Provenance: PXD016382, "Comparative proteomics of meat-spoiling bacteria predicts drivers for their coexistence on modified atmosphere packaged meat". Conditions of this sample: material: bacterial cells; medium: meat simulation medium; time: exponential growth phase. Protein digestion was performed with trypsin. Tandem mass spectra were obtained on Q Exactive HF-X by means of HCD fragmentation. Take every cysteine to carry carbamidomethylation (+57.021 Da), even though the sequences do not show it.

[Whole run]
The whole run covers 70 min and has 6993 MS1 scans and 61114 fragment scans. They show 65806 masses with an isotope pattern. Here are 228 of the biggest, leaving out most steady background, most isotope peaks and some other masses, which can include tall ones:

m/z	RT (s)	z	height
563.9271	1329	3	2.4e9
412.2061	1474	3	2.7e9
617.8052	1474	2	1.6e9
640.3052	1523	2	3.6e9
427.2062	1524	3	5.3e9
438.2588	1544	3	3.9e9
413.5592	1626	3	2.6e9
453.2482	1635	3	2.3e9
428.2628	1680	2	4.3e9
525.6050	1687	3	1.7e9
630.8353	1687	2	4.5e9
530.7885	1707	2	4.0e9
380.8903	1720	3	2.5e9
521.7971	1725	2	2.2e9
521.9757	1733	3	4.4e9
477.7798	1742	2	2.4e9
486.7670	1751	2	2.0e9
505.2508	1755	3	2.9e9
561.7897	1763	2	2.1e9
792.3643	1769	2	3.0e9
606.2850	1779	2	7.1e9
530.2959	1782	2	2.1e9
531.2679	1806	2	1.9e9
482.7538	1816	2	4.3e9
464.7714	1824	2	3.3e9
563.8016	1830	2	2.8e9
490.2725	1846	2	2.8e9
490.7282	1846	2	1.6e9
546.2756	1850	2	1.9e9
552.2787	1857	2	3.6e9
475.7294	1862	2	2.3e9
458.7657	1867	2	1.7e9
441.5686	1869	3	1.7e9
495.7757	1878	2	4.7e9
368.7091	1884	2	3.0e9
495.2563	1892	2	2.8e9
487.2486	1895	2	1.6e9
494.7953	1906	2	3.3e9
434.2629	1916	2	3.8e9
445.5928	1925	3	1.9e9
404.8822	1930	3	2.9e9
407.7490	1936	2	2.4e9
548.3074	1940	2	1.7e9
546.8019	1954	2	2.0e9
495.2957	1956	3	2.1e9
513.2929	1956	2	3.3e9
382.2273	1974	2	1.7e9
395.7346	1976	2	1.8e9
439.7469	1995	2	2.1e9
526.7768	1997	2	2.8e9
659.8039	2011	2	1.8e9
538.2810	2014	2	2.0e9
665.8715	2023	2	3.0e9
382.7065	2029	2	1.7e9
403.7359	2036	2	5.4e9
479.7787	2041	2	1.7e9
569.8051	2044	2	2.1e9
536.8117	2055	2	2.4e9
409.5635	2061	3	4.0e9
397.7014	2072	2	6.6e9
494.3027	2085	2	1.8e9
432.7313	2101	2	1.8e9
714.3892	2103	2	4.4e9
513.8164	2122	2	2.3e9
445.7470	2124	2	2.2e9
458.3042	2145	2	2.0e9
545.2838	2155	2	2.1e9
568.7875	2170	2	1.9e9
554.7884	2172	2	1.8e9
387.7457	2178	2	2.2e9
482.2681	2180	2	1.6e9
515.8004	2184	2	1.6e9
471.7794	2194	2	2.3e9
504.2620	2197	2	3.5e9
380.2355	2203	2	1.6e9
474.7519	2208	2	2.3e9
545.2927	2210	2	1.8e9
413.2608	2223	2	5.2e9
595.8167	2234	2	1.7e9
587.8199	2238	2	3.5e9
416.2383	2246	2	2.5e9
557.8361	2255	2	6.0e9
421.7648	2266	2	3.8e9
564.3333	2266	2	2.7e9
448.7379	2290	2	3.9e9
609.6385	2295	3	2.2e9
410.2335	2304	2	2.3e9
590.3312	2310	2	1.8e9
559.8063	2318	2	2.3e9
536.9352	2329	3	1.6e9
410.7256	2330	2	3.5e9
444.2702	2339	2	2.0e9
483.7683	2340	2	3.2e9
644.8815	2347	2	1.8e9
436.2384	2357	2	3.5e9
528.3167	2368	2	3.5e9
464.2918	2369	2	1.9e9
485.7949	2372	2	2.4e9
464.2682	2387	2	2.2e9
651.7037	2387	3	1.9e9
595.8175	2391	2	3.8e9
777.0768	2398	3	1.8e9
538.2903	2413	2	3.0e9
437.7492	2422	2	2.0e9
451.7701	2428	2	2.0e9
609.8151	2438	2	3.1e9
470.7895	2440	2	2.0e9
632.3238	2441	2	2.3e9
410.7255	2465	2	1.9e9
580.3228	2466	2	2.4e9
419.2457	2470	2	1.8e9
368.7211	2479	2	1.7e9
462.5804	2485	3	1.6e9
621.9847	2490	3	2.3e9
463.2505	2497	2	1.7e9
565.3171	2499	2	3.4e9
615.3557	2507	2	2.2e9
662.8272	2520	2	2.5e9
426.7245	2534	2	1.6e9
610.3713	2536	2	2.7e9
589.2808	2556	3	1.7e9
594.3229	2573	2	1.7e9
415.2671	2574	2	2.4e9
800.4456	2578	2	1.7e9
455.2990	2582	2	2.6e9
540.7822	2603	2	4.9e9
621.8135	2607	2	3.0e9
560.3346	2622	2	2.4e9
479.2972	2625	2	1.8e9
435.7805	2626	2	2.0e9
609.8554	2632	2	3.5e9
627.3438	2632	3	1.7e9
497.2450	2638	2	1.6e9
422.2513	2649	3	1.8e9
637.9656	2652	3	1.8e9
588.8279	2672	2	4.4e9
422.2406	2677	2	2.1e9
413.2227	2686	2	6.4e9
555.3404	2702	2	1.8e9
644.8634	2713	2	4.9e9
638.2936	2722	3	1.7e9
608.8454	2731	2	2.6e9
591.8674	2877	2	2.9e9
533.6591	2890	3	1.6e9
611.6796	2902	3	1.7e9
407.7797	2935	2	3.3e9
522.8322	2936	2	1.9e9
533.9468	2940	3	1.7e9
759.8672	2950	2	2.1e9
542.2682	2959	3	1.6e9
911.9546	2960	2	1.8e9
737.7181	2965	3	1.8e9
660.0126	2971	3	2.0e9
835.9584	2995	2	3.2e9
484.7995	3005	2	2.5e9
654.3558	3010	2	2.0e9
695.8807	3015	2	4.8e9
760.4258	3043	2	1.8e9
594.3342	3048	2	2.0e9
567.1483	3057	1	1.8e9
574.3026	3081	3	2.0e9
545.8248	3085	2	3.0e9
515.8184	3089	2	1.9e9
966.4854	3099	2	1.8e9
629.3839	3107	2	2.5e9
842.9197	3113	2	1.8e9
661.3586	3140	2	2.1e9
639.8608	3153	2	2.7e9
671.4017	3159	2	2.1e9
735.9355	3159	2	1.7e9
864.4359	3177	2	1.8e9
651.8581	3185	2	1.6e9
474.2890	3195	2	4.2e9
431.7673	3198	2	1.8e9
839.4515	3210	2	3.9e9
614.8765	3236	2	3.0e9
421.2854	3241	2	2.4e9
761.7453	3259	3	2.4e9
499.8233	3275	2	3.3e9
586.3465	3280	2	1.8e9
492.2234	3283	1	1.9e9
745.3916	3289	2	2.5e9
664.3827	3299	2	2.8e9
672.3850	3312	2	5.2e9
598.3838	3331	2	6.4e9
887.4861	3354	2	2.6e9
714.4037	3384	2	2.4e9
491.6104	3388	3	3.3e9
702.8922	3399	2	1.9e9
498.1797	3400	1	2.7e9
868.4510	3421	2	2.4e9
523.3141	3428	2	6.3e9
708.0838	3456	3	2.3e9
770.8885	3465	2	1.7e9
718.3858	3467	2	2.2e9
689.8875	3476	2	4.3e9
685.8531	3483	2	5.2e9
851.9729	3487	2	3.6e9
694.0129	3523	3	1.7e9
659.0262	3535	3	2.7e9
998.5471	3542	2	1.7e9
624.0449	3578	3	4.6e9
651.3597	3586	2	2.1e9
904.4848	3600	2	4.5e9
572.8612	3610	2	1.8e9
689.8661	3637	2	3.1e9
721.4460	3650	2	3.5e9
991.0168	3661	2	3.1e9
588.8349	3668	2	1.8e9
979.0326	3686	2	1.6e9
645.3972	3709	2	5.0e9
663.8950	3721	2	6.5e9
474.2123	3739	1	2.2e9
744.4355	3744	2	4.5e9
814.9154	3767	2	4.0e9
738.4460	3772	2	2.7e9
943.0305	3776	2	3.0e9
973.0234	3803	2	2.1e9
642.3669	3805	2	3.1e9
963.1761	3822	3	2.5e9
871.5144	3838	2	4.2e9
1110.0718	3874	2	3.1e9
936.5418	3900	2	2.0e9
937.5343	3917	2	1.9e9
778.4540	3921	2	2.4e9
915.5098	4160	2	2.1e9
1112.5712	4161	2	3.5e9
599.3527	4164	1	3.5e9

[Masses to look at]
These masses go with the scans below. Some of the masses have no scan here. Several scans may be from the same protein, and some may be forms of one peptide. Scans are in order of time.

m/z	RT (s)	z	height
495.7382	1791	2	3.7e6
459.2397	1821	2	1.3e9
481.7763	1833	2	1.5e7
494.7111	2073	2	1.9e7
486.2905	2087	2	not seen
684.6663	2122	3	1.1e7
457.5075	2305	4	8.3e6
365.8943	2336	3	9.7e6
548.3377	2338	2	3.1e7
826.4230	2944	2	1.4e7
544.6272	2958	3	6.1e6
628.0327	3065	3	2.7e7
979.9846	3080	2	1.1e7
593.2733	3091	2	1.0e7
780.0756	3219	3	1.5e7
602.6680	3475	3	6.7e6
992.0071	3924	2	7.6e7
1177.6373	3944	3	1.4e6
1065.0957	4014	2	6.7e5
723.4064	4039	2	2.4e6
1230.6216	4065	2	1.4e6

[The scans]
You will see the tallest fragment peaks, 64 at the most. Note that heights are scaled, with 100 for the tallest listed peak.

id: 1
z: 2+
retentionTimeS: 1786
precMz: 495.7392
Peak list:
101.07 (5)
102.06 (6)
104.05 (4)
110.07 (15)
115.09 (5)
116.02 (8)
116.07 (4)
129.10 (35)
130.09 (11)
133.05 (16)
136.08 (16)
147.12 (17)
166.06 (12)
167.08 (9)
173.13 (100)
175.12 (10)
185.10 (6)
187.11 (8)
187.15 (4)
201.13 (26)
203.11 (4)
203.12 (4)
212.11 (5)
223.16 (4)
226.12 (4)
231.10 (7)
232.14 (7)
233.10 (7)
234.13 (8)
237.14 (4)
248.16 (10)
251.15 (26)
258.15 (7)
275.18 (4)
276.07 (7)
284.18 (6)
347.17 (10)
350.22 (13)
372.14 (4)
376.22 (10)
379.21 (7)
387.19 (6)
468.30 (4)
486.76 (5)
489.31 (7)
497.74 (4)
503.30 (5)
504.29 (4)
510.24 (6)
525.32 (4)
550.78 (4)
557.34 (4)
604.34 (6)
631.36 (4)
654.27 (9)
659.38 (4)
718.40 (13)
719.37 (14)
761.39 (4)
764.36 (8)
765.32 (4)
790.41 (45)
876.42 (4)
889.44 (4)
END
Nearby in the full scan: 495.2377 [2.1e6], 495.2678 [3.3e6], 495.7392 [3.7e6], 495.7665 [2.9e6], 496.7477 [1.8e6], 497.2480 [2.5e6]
Identified fragments: 175.12 is y1; 232.14 is y2; 347.17 is y3; 231.10 is b2; 203.11 is a2
Peptide: TEWNLDGR
Confidence: medium
Competing matches: none in contention
Source protein: Histidine phosphatase family protein (CKN69_02315, A0A2R8A408), if the peptide is right

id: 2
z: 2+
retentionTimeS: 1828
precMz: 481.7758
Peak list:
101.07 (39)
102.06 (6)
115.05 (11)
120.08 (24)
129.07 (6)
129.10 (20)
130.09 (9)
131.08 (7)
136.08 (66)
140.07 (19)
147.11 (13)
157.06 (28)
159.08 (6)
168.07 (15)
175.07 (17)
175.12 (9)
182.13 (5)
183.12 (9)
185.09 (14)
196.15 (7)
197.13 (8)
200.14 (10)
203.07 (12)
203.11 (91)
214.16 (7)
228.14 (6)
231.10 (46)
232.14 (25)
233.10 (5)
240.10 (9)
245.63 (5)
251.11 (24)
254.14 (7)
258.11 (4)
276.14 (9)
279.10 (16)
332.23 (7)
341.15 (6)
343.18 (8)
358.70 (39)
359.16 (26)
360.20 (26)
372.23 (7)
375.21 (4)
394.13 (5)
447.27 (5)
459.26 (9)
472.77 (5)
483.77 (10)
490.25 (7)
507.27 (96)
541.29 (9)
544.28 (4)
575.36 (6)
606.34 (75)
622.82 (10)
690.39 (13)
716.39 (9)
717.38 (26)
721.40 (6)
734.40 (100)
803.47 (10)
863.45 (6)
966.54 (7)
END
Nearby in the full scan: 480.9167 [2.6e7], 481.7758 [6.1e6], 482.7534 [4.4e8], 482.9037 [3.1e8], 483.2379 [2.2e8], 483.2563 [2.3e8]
Identified fragments: 147.11 is y1; 372.23 is y3; 459.26 is y4; 721.40 is y6; 130.09 is y1-NH3; 541.29 is y5-NH3; 101.07 is a1; 214.16 is a2; 472.77 is precursor-H2O²⁺; 136.08 is immonium Y
Peptide: QIYVSPQK
Confidence: fairly high
Competing matches: none in contention
Source protein: Histidine phosphatase family protein (CKN69_02315, A0A2R8A408)

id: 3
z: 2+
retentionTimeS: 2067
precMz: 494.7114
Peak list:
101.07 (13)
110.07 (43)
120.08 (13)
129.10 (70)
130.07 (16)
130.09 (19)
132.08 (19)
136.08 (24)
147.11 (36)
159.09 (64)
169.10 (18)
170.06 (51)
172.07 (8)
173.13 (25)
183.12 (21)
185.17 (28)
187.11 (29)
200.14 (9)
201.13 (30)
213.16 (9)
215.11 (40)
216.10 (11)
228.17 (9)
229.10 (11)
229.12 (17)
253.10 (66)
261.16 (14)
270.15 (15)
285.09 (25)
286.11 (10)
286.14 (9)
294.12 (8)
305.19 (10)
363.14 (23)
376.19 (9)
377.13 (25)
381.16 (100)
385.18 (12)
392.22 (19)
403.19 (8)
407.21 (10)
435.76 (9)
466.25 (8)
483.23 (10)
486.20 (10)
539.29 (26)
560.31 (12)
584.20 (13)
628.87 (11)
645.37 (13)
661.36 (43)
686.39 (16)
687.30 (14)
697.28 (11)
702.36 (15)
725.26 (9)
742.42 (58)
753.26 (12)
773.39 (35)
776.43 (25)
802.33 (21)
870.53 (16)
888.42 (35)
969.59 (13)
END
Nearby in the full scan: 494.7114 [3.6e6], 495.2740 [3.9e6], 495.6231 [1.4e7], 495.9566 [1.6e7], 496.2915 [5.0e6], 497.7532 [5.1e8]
Identified fragments: 687.30 is y6; 802.33 is y7; 201.13 is y2-H2O; 486.20 is precursor-NH3²⁺; 110.07 is immonium H; 159.09 is immonium W
Peptide: WDDTDHLS
Confidence: fairly high
Competing matches: none in contention
Source protein: Histidine phosphatase family protein (CKN69_02315, A0A2R8A408)

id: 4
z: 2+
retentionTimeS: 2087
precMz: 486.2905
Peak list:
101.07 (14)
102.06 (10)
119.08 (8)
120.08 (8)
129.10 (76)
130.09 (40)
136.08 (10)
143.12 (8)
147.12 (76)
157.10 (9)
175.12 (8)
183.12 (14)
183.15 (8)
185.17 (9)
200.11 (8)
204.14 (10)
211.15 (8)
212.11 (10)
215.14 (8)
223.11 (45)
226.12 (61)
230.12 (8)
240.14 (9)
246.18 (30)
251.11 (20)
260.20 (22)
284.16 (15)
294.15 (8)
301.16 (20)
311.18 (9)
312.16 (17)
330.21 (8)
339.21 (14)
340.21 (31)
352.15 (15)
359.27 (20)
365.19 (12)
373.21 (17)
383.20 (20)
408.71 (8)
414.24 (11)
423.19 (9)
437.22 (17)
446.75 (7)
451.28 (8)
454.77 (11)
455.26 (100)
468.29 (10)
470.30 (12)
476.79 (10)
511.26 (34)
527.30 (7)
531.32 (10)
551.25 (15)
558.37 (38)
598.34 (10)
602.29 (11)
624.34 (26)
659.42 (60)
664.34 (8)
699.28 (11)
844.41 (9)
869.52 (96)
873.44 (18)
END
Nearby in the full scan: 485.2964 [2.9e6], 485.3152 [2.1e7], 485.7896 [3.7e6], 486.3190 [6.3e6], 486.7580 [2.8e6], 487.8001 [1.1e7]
Identified fragments: none made
Peptide: none found

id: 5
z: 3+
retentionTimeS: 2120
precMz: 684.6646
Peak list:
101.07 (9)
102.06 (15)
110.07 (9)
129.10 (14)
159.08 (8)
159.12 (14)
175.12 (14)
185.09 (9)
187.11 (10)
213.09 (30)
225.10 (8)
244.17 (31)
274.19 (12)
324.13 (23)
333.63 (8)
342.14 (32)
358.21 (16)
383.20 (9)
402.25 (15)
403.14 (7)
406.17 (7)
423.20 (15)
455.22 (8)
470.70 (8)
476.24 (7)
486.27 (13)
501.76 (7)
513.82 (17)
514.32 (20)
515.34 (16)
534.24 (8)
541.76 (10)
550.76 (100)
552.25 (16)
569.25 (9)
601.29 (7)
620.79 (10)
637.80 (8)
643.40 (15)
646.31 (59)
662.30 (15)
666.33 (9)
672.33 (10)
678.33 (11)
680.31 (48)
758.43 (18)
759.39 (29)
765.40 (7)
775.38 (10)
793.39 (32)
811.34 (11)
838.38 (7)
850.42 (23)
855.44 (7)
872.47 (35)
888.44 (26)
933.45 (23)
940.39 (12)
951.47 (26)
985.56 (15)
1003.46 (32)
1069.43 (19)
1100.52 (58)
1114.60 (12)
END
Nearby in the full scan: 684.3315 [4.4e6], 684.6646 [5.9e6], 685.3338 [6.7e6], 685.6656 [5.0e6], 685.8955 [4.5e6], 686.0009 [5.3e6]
Identified fragments: 244.17 is y2; 358.21 is y3; 486.27 is y4; 646.31 is y5; 759.39 is y6; 888.44 is y7; 1003.46 is y8; 1100.52 is y9; 550.76 is y9²⁺; 601.29 is y10²⁺; 324.13 is b3; 423.20 is b4; 552.25 is b5; 680.31 is b6; 793.39 is b7; 850.42 is b8; 951.47 is b9; 476.24 is b9²⁺; 129.10 is y1-H2O; 541.76 is y9-H2O²⁺; 620.79 is y11-H2O²⁺; 534.24 is b5-H2O; 662.30 is b6-H2O; 775.38 is b7-H2O; 933.45 is b9-H2O; 637.80 is b12-H2O²⁺; 838.38 is b15-H2O²⁺; 102.06 is a1; 159.08 is a2; 765.40 is a7; 678.33 is precursor-H2O³⁺; 185.09 is int(PD-CO); 213.09 is int(PD); 342.14 is int(PDE); 403.14 is int(CQN); 455.22 is int(PDEI); 101.07 is immonium Q; 110.07 is immonium H
Peptide: EGHVEQIGTPDEICQNPK selected as M+1
Confidence: high
Competing matches: none in contention
Source protein: ABC-type quaternary amine transporter (CKN69_05370, A0A7Z8CZT2)

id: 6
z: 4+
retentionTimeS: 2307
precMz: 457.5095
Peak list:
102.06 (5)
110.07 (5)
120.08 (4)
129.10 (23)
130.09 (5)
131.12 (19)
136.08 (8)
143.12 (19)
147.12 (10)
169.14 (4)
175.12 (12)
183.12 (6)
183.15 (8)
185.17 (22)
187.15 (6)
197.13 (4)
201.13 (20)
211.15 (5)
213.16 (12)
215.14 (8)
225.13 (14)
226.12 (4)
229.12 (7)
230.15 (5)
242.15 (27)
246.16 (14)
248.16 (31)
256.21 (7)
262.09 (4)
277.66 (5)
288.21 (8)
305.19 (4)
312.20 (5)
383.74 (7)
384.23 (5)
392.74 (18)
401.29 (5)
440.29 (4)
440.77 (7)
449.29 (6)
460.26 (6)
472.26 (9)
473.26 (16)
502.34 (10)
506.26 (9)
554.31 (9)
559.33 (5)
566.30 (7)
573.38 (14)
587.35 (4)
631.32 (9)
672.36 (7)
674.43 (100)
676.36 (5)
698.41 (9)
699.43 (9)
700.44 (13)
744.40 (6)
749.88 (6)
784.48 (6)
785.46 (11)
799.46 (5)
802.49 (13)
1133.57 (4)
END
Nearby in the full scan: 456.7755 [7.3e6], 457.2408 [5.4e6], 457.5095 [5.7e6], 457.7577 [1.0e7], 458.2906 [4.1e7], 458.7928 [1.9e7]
Identified fragments: 175.12 is y1; 288.21 is y2; 554.31 is y4; 277.66 is y4²⁺; 1133.57 is y9; 672.36 is y11²⁺; 242.15 is b2; 225.13 is b2-NH3; 102.06 is immonium E; 110.07 is immonium H; 136.08 is immonium Y
Peptide: IQNKPISDYTIHELR
Confidence: fairly high
Competing matches: none in contention
Source protein: ABC-type quaternary amine transporter (CKN69_05370, A0A7Z8CZT2)

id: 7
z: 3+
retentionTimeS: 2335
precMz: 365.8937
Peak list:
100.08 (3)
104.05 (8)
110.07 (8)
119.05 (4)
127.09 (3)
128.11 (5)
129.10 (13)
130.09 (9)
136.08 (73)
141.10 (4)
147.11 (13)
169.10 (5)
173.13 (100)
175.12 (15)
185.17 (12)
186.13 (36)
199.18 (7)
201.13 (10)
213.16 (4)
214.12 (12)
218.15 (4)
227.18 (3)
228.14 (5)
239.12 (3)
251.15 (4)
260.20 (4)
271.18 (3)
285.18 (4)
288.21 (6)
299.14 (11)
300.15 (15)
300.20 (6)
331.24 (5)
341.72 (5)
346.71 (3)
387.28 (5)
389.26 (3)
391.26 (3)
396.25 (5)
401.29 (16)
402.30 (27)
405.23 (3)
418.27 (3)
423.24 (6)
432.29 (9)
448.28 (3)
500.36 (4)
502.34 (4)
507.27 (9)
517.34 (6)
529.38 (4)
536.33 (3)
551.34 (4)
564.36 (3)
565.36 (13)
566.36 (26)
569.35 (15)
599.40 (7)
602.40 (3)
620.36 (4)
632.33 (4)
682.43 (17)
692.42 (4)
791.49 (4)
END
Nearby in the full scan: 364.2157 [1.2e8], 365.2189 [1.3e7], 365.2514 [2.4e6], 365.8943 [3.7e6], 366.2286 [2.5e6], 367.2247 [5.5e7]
Identified fragments: 147.11 is y1; 260.20 is y2; 331.24 is y3; 432.29 is y4; 569.35 is y5; 285.18 is y5²⁺; 682.43 is y6; 341.72 is y6²⁺; 391.26 is y7²⁺; 448.28 is y8²⁺; 201.13 is b2; 129.10 is y1-H2O; 130.09 is y1-NH3; 551.34 is y5-H2O; 173.13 is a2; 423.24 is int(IHTA); 110.07 is immonium H
Peptide: SLNVIHTALK
Confidence: high
Competing matches: none in contention
Source protein: Histidine phosphatase family protein (CKN69_02315, A0A2R8A408)

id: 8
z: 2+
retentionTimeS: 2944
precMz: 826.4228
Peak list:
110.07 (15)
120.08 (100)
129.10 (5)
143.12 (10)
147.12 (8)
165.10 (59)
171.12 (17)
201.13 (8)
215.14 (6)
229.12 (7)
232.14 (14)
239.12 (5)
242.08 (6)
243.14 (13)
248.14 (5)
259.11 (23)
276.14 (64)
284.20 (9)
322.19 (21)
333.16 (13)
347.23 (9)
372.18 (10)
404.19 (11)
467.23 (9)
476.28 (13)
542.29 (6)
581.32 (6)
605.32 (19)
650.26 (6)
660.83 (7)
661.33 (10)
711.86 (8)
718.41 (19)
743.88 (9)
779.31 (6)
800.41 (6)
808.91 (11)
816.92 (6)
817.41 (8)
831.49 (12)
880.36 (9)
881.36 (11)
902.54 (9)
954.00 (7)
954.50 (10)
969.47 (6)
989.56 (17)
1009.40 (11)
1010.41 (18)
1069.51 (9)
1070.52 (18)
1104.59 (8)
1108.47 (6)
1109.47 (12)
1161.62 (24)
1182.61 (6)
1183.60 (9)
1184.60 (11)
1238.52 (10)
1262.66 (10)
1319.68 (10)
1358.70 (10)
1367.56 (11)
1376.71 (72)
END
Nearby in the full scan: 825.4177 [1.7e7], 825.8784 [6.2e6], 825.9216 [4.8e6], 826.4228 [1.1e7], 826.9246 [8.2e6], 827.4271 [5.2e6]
Identified fragments: 147.12 is y1; 347.23 is y3; 476.28 is y4; 605.32 is y5; 718.41 is y6; 831.49 is y7; 902.54 is y8; 989.56 is y9; 1104.59 is y10; 1161.62 is y11; 1262.66 is y12; 1319.68 is y13; 1376.71 is y14; 276.14 is b2; 333.16 is b3; 129.10 is y1-H2O; 1358.70 is y14-H2O; 743.88 is y15-H2O²⁺; 259.11 is b2-NH3; 248.14 is a2; 817.41 is precursor-H2O²⁺; 201.13 is int(SL); 215.14 is int(LE-CO); 243.14 is int(LE); 372.18 is int(LEE); 120.08 is immonium F
Peptide: FQGGTGDSALLEESLK
Confidence: high
Competing matches: none in contention
Source protein: Histidine phosphatase family protein (CKN69_02315, A0A2R8A408)

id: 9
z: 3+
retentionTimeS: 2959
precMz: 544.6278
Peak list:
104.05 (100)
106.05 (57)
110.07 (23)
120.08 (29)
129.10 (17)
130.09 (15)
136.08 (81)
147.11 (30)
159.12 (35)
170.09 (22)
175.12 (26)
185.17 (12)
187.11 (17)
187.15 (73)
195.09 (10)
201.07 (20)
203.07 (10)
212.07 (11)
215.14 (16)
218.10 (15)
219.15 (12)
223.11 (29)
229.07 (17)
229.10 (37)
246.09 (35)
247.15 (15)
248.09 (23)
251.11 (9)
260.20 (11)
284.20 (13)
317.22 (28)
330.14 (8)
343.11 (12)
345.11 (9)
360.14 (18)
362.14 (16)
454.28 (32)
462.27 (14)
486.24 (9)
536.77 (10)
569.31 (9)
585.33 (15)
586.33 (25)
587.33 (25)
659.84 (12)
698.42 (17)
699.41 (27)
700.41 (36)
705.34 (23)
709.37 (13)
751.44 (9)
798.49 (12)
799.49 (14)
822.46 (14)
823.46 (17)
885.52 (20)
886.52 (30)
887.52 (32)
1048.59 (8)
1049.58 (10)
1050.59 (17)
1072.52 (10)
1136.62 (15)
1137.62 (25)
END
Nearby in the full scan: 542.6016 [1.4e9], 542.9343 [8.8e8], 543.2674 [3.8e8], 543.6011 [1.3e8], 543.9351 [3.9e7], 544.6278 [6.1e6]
Identified fragments: 147.11 is y1; 260.20 is y2; 486.24 is y8²⁺; 1072.52 is y9; 536.77 is y9²⁺; 659.84 is y11²⁺; 709.37 is y12²⁺; 215.14 is b2; 129.10 is y1-H2O; 130.09 is y1-NH3; 187.15 is a2; 104.05 is immonium M; 110.07 is immonium H; 120.08 is immonium F
Peptide: TIVFVTHDMQEALK
Confidence: fairly high
Competing matches: none in contention
Source protein: ABC-type quaternary amine transporter (CKN69_05370, A0A7Z8CZT2)

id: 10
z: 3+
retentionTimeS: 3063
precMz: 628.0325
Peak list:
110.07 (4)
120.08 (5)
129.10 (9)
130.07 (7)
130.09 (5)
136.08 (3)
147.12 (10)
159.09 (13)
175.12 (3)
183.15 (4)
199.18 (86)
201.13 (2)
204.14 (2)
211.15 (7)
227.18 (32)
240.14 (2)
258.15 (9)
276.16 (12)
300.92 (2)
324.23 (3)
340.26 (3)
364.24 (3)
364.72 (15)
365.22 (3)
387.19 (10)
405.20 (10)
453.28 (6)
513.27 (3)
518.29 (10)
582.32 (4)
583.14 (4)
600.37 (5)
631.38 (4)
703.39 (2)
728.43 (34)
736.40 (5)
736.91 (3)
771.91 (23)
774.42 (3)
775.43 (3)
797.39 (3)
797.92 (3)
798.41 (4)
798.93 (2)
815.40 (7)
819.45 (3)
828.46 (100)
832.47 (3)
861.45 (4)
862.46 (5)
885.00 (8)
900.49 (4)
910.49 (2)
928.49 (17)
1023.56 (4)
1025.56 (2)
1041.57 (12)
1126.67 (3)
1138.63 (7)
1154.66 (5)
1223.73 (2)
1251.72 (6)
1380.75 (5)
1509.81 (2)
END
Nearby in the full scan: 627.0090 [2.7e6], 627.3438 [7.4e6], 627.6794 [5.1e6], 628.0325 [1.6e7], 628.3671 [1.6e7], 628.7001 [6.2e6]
Identified fragments: 147.12 is y1; 276.16 is y2; 405.20 is y3; 518.29 is y4; 631.38 is y5; 728.43 is y6; 364.72 is y6²⁺; 736.40 is y12²⁺; 771.91 is y13²⁺; 828.46 is y14²⁺; 885.00 is y15²⁺; 227.18 is b2; 340.26 is b3; 1041.57 is b9; 1154.66 is b10; 1251.72 is b11; 129.10 is y1-H2O; 130.09 is y1-NH3; 258.15 is y2-H2O; 387.19 is y3-H2O; 819.45 is y14-H2O²⁺; 1023.56 is b9-H2O; 199.18 is a2; 1126.67 is a10; 183.15 is int(IP-CO); 201.13 is int(SI); 211.15 is int(IP); 324.23 is int(IPL); 453.28 is int(PLIE); 582.32 is int(PLIEE)
Peptide: LILAEREESIPLIEEK
Confidence: high
Competing matches: none in contention
Source protein: Histidine phosphatase family protein (CKN69_02315, A0A2R8A408)
Further peaks fit a co-eluting peptide: ILHPAVSNWSAWQIEK [z=3] - 364.24 is b3; 703.39 is y5; 774.42 is y6; 861.45 is y7

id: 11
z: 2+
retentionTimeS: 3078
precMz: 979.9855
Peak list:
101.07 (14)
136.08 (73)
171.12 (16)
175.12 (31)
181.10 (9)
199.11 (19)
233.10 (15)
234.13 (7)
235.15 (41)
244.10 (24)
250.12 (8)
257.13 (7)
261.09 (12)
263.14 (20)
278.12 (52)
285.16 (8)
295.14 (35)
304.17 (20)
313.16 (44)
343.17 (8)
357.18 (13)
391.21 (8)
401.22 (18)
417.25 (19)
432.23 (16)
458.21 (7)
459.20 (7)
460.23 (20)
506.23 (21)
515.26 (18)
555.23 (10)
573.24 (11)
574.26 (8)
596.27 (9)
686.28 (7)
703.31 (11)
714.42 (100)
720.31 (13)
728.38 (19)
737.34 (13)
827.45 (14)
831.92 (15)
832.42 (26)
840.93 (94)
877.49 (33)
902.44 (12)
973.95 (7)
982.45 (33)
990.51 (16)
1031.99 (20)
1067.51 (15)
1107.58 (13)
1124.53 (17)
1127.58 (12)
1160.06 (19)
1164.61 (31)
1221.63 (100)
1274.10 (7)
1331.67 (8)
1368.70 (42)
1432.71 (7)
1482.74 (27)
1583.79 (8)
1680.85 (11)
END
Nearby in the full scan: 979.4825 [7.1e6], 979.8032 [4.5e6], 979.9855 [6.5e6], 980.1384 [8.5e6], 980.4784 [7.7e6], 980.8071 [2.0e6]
Identified fragments: 175.12 is y1; 304.17 is y2; 417.25 is y3; 714.42 is y6; 877.49 is y7; 1107.58 is y9; 1164.61 is y10; 1221.63 is y11; 1368.70 is y12; 1482.74 is y13; 1583.79 is y14; 1680.85 is y15; 840.93 is y15²⁺; 278.12 is b2; 737.34 is b6; 831.92 is y15-H2O²⁺; 832.42 is y15-NH3²⁺; 261.09 is b2-NH3; 458.21 is b4-H2O; 459.20 is b4-NH3; 573.24 is b5-NH3; 720.31 is b6-NH3; 250.12 is a2; 171.12 is int(PT-CO); 181.10 is int(PT-H2O); 199.11 is int(PT); 244.10 is int(GGE); 295.14 is int(NPT-H2O); 313.16 is int(NPT); 460.23 is int(PTNF); 136.08 is immonium Y
Peptide: YNPTNFGGETYPSLIER selected as M+1
Confidence: high
Competing matches: none in contention
Source protein: Histidine phosphatase family protein (CKN69_02315, A0A2R8A408)

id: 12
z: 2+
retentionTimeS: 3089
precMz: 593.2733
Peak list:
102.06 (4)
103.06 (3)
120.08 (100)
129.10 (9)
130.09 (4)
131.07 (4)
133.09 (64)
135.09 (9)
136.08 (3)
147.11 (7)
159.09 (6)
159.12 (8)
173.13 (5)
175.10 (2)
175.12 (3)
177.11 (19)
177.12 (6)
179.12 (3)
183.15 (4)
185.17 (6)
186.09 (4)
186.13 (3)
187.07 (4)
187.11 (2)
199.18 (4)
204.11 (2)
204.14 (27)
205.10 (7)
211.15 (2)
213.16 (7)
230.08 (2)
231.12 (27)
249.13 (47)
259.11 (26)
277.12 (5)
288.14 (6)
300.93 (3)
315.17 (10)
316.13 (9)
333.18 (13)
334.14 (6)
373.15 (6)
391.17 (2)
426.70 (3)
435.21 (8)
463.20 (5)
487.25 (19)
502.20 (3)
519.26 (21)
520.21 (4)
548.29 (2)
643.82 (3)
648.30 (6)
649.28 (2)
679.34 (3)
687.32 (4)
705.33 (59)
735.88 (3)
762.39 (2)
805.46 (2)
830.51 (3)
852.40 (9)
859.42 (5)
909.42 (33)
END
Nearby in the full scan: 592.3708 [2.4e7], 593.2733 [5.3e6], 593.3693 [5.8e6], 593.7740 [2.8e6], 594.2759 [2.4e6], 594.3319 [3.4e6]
Identified fragments: 147.11 is y1; 204.14 is y2; 333.18 is y3; 519.26 is y4; 648.30 is y5; 705.33 is y6; 852.40 is y7; 426.70 is y7²⁺; 909.42 is y8; 277.12 is b2; 334.14 is b3; 129.10 is y1-H2O; 130.09 is y1-NH3; 186.13 is y2-H2O; 187.11 is y2-NH3; 315.17 is y3-H2O; 687.32 is y6-H2O; 259.11 is b2-H2O; 316.13 is b3-H2O; 463.20 is b4-H2O; 102.06 is a1; 249.13 is a2; 177.11 is int(FG-CO); 187.07 is int(GE); 205.10 is int(FG); 373.15 is int(GEW); 391.17 is int(GFGE); 502.20 is int(GEWE); 120.08 is immonium F; 159.09 is immonium W
Peptide: EFGFGEWEGK
Confidence: high
Competing matches: none in contention
Source protein: Histidine phosphatase family protein (CKN69_02315, A0A2R8A408)

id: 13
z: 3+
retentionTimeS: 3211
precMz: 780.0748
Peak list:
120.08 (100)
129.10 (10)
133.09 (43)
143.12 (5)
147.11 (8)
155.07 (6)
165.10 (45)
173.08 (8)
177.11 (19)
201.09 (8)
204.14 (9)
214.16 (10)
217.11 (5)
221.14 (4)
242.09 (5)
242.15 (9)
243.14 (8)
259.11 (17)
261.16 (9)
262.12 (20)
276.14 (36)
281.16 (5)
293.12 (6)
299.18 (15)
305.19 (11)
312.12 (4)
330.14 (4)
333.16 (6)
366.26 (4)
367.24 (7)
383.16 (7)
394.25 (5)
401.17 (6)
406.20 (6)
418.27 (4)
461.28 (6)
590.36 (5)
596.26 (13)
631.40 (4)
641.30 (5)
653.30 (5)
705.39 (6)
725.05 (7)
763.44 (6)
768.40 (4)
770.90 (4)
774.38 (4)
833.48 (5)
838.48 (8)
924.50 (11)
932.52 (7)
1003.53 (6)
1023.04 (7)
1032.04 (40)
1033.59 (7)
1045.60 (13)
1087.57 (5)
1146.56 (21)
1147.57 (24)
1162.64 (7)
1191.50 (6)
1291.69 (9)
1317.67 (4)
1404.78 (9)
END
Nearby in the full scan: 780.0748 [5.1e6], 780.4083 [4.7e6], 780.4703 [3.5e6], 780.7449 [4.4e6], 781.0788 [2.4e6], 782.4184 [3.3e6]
Relative to scan 8, the neutral mass is about 686.37 Da heavier. Recurring here: that scan's b2, b3 and y1. Shifted by that mass: scan 8's y4 to 1162.64 (y11 here), y5 to 1291.69 (y12 here), y6 to 1404.78 (y13 here).
Identified fragments: 147.11 is y1; 204.14 is y2; 305.19 is y3; 418.27 is y4; 590.36 is y6; 705.39 is y7; 833.48 is y8; 1162.64 is y11; 1291.69 is y12; 1404.78 is y13; 838.48 is y16²⁺; 924.50 is y18²⁺; 1003.53 is y20²⁺; 1032.04 is y21²⁺; 276.14 is b2; 333.16 is b3; 129.10 is y1-H2O; 1023.04 is y21-H2O²⁺; 1087.57 is y22-NH3²⁺; 259.11 is b2-NH3; 243.14 is int(LE); 120.08 is immonium F
Peptide: FQGGTGDSALLEESLKDATLTGK
Confidence: high
Competing matches: none in contention
Source protein: Histidine phosphatase family protein (CKN69_02315, A0A2R8A408)
Further peaks fit a co-eluting peptide: EAEAILDSVGITVNK [z=2] - 201.09 is b2; 261.16 is y2; 330.14 is b3; 401.17 is b4; 461.28 is y4; 932.52 is y9; 1045.60 is y10

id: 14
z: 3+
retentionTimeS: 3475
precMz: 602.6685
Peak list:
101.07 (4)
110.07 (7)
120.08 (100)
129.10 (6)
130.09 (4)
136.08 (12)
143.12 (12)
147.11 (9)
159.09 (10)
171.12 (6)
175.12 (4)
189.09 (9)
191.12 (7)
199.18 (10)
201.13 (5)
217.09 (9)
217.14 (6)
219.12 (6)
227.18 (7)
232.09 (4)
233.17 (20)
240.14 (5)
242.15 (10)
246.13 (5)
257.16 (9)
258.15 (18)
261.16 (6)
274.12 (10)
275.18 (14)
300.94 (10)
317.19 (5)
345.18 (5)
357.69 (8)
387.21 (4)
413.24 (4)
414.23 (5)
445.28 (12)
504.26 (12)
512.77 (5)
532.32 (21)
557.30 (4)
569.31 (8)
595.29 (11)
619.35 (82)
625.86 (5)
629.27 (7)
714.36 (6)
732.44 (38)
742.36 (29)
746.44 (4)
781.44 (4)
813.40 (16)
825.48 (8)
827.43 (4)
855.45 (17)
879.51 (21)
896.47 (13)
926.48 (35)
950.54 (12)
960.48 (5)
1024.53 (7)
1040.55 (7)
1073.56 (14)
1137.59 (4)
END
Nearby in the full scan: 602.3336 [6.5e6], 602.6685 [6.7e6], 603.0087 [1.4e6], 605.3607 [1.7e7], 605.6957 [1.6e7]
Identified fragments: 147.11 is y1; 275.18 is y2; 445.28 is y4; 532.32 is y5; 619.35 is y6; 732.44 is y7; 879.51 is y8; 950.54 is y9; 595.29 is b5; 742.36 is b6; 855.45 is b7; 926.48 is b8; 1073.56 is b9; 129.10 is y1-H2O; 130.09 is y1-NH3; 257.16 is y2-H2O; 258.15 is y2-NH3; 143.12 is int(GI-CO); 171.12 is int(GI); 191.12 is int(AF-CO); 201.13 is int(LS); 219.12 is int(AF); 232.09 is int(SSG); 233.17 is int(FL-CO); 242.15 is int(IQ); 261.16 is int(FL); 345.18 is int(LSSG); 504.26 is int(QDFL); 101.07 is immonium Q; 110.07 is immonium H; 120.08 is immonium F
Peptide: ITHQDFLAFLSSGIQK selected as M+1
Confidence: high
Competing matches: none in contention
Source protein: ABC-type quaternary amine transporter (CKN69_05370, A0A7Z8CZT2)

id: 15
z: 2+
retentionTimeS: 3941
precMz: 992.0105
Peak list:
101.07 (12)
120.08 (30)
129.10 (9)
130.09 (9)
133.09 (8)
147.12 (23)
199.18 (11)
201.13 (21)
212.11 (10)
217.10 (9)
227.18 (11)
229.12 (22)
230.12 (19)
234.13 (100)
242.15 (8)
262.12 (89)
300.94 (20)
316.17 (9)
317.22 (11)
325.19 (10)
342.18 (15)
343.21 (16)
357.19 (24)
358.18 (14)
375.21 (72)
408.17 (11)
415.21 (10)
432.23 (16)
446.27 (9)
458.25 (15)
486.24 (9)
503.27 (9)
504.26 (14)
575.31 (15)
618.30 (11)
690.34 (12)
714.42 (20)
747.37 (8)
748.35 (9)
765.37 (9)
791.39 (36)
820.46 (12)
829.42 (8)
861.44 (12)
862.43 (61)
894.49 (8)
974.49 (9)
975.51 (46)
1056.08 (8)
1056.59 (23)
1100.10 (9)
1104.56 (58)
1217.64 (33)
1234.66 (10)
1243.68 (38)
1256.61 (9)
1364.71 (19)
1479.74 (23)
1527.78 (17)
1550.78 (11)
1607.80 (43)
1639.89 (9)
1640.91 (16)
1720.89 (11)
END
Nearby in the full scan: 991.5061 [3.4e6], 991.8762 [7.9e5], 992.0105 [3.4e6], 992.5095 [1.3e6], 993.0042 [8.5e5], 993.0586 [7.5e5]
Identified fragments: none made
Peptide: no peptide assigned

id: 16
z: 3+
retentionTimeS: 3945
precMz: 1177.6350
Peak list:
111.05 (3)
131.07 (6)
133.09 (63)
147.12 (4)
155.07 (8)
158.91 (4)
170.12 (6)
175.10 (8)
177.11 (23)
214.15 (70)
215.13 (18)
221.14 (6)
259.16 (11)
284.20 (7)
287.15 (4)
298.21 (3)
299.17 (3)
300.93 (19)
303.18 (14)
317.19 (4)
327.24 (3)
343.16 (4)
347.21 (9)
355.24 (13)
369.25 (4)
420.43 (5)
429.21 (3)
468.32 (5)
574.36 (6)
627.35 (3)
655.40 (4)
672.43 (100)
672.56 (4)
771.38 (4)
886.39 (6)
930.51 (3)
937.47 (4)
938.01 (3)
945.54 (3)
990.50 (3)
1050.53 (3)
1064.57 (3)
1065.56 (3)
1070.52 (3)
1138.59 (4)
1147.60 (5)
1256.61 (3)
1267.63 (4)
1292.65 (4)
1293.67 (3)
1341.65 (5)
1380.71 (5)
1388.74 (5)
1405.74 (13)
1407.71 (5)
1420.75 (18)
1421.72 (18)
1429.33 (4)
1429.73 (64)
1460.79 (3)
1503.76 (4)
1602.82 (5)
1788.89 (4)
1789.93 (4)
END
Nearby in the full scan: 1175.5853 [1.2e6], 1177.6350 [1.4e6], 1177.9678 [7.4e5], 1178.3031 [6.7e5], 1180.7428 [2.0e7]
Identified fragments: none made
Peptide: unidentified

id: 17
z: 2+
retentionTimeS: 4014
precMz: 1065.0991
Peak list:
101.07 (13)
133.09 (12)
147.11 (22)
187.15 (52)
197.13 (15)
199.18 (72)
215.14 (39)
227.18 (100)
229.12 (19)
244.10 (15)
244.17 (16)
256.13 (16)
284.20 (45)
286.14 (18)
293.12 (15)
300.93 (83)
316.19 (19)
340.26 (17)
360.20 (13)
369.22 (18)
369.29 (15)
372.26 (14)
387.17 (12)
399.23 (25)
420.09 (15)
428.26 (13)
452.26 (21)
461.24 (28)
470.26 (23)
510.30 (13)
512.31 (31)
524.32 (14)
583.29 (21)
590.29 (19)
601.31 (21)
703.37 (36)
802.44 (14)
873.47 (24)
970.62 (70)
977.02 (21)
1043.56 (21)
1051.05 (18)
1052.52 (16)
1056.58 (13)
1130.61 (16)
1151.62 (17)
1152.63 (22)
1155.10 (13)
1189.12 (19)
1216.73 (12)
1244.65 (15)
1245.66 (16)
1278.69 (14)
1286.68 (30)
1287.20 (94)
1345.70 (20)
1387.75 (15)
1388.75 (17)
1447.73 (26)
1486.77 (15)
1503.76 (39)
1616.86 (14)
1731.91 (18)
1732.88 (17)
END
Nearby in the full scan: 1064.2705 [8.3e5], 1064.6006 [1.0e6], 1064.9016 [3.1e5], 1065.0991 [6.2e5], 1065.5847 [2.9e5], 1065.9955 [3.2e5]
Identified fragments: none made
Peptide: none found

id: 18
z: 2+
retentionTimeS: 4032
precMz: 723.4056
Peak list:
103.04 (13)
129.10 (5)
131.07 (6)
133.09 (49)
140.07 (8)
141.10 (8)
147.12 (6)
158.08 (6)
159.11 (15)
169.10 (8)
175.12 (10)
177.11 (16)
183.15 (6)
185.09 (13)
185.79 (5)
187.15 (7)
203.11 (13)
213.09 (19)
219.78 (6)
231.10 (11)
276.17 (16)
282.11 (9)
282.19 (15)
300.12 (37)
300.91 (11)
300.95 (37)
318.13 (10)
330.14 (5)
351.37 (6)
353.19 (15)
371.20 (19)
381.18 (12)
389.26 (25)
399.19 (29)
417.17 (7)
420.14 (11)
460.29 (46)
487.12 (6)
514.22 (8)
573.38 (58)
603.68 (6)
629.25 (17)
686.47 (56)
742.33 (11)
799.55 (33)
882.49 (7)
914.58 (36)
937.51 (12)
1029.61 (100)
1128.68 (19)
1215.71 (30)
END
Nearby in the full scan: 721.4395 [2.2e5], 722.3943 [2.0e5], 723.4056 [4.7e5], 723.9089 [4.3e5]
Identified fragments: 175.12 is y1; 276.17 is y2; 389.26 is y3; 460.29 is y4; 573.38 is y5; 686.47 is y6; 799.55 is y7; 914.58 is y8; 1029.61 is y9; 1128.68 is y10; 1215.71 is y11; 231.10 is b2; 318.13 is b3; 213.09 is b2-H2O; 300.12 is b3-H2O; 399.19 is b4-H2O; 514.22 is b5-H2O; 629.25 is b6-H2O; 742.33 is b7-H2O; 203.11 is a2; 330.14 is int(VDD); 417.17 is int(SVDD)
Peptide: ETSVDDLILALTR
Confidence: high
Competing matches: none in contention
Source protein: ABC-type quaternary amine transporter (CKN69_05370, A0A7Z8CZT2)

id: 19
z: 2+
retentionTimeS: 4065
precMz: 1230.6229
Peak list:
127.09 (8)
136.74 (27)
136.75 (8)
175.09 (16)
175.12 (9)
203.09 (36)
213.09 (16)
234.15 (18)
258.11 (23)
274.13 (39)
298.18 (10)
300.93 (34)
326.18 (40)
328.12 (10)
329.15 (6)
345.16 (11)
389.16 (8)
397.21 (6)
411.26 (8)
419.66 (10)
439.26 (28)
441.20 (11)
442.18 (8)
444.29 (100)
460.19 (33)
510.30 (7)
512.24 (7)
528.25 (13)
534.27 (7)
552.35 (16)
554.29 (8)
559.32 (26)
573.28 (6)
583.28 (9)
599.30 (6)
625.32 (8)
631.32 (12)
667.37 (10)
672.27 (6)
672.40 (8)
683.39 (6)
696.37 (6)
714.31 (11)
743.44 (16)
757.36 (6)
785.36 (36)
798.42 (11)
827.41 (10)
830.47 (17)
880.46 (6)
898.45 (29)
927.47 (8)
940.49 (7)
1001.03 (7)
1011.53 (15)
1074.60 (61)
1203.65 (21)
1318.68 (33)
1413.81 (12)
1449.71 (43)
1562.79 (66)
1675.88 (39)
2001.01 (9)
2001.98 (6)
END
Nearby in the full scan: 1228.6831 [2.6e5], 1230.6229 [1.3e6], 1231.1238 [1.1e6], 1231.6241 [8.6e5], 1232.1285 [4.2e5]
Identified fragments: 234.15 is y2; 444.29 is y4; 559.32 is y5; 672.40 is y6; 743.44 is y7; 830.47 is y8; 1074.60 is y10; 1203.65 is y11; 1318.68 is y12; 1449.71 is y13; 1562.79 is y14; 1675.88 is y15; 1001.03 is y18²⁺; 203.09 is b2; 274.13 is b3; 345.16 is b4; 460.19 is b5; 672.27 is b7; 785.36 is b8; 898.45 is b9; 1011.53 is b10; 442.18 is b5-H2O; 175.09 is a2; 757.36 is a8; 213.09 is int(DP); 258.11 is int(AAD); 298.18 is int(PIS); 326.18 is int(PDI); 328.12 is int(DPD); 389.16 is int(MAAD); 397.21 is int(ALDP); 439.26 is int(PDII); 441.20 is int(DPDI); 552.35 is int(PDIIL); 631.32 is int(PFSALD); 683.39 is int(PDIILM)
Peptide: AMAADPDIILMDEPFSALDPISK
Confidence: high
Competing matches: none in contention
Source protein: ABC-type quaternary amine transporter (CKN69_05370, A0A7Z8CZT2)

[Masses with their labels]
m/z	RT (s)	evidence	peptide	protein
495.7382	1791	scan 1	TEWNLDGR (uncertain)	Histidine phosphatase family protein (A0A2R8A408), if the peptide is right
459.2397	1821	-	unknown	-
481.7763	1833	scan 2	QIYVSPQK	Histidine phosphatase family protein (A0A2R8A408)
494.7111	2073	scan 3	WDDTDHLS	Histidine phosphatase family protein (A0A2R8A408)
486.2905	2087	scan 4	unknown	-
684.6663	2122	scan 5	EGHVEQIGTPDEICQNPK selected as M+1	ABC-type quaternary amine transporter (A0A7Z8CZT2)
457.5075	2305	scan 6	IQNKPISDYTIHELR	ABC-type quaternary amine transporter (A0A7Z8CZT2)
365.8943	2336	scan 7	SLNVIHTALK	Histidine phosphatase family protein (A0A2R8A408)
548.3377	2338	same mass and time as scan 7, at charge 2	SLNVIHTALK	Histidine phosphatase family protein (A0A2R8A408)
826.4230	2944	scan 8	FQGGTGDSALLEESLK	Histidine phosphatase family protein (A0A2R8A408)
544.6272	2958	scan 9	TIVFVTHDMQEALK	ABC-type quaternary amine transporter (A0A7Z8CZT2)
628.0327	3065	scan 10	LILAEREESIPLIEEK	Histidine phosphatase family protein (A0A2R8A408)
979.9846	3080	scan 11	YNPTNFGGETYPSLIER selected as M+1	Histidine phosphatase family protein (A0A2R8A408)
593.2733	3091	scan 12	EFGFGEWEGK	Histidine phosphatase family protein (A0A2R8A408)
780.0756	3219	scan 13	FQGGTGDSALLEESLKDATLTGK	Histidine phosphatase family protein (A0A2R8A408)
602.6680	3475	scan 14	ITHQDFLAFLSSGIQK selected as M+1	ABC-type quaternary amine transporter (A0A7Z8CZT2)
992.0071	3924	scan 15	unknown	-
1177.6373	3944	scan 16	unknown	-
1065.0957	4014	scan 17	unknown	-
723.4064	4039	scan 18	ETSVDDLILALTR	ABC-type quaternary amine transporter (A0A7Z8CZT2)
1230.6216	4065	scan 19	AMAADPDIILMDEPFSALDPISK	ABC-type quaternary amine transporter (A0A7Z8CZT2)

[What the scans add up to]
- Scans 2, 3, 7, 8, 10, 11, 12 and 13: 8 peptides of Histidine phosphatase family protein (CKN69_02315, A0A2R8A408). These scans cover residues 20-42, 51-58, 66-81, 85-94, 117-143 and 200-207 of its 207 residues. Scan 1 may belong here too.
- Scans 5, 6, 9, 14, 18 and 19: 6 peptides of ABC-type quaternary amine transporter (CKN69_05370, A0A7Z8CZT2). These scans cover residues 61-75, 150-172, 189-202, 212-229, 277-289 and 305-320 of its 324 residues.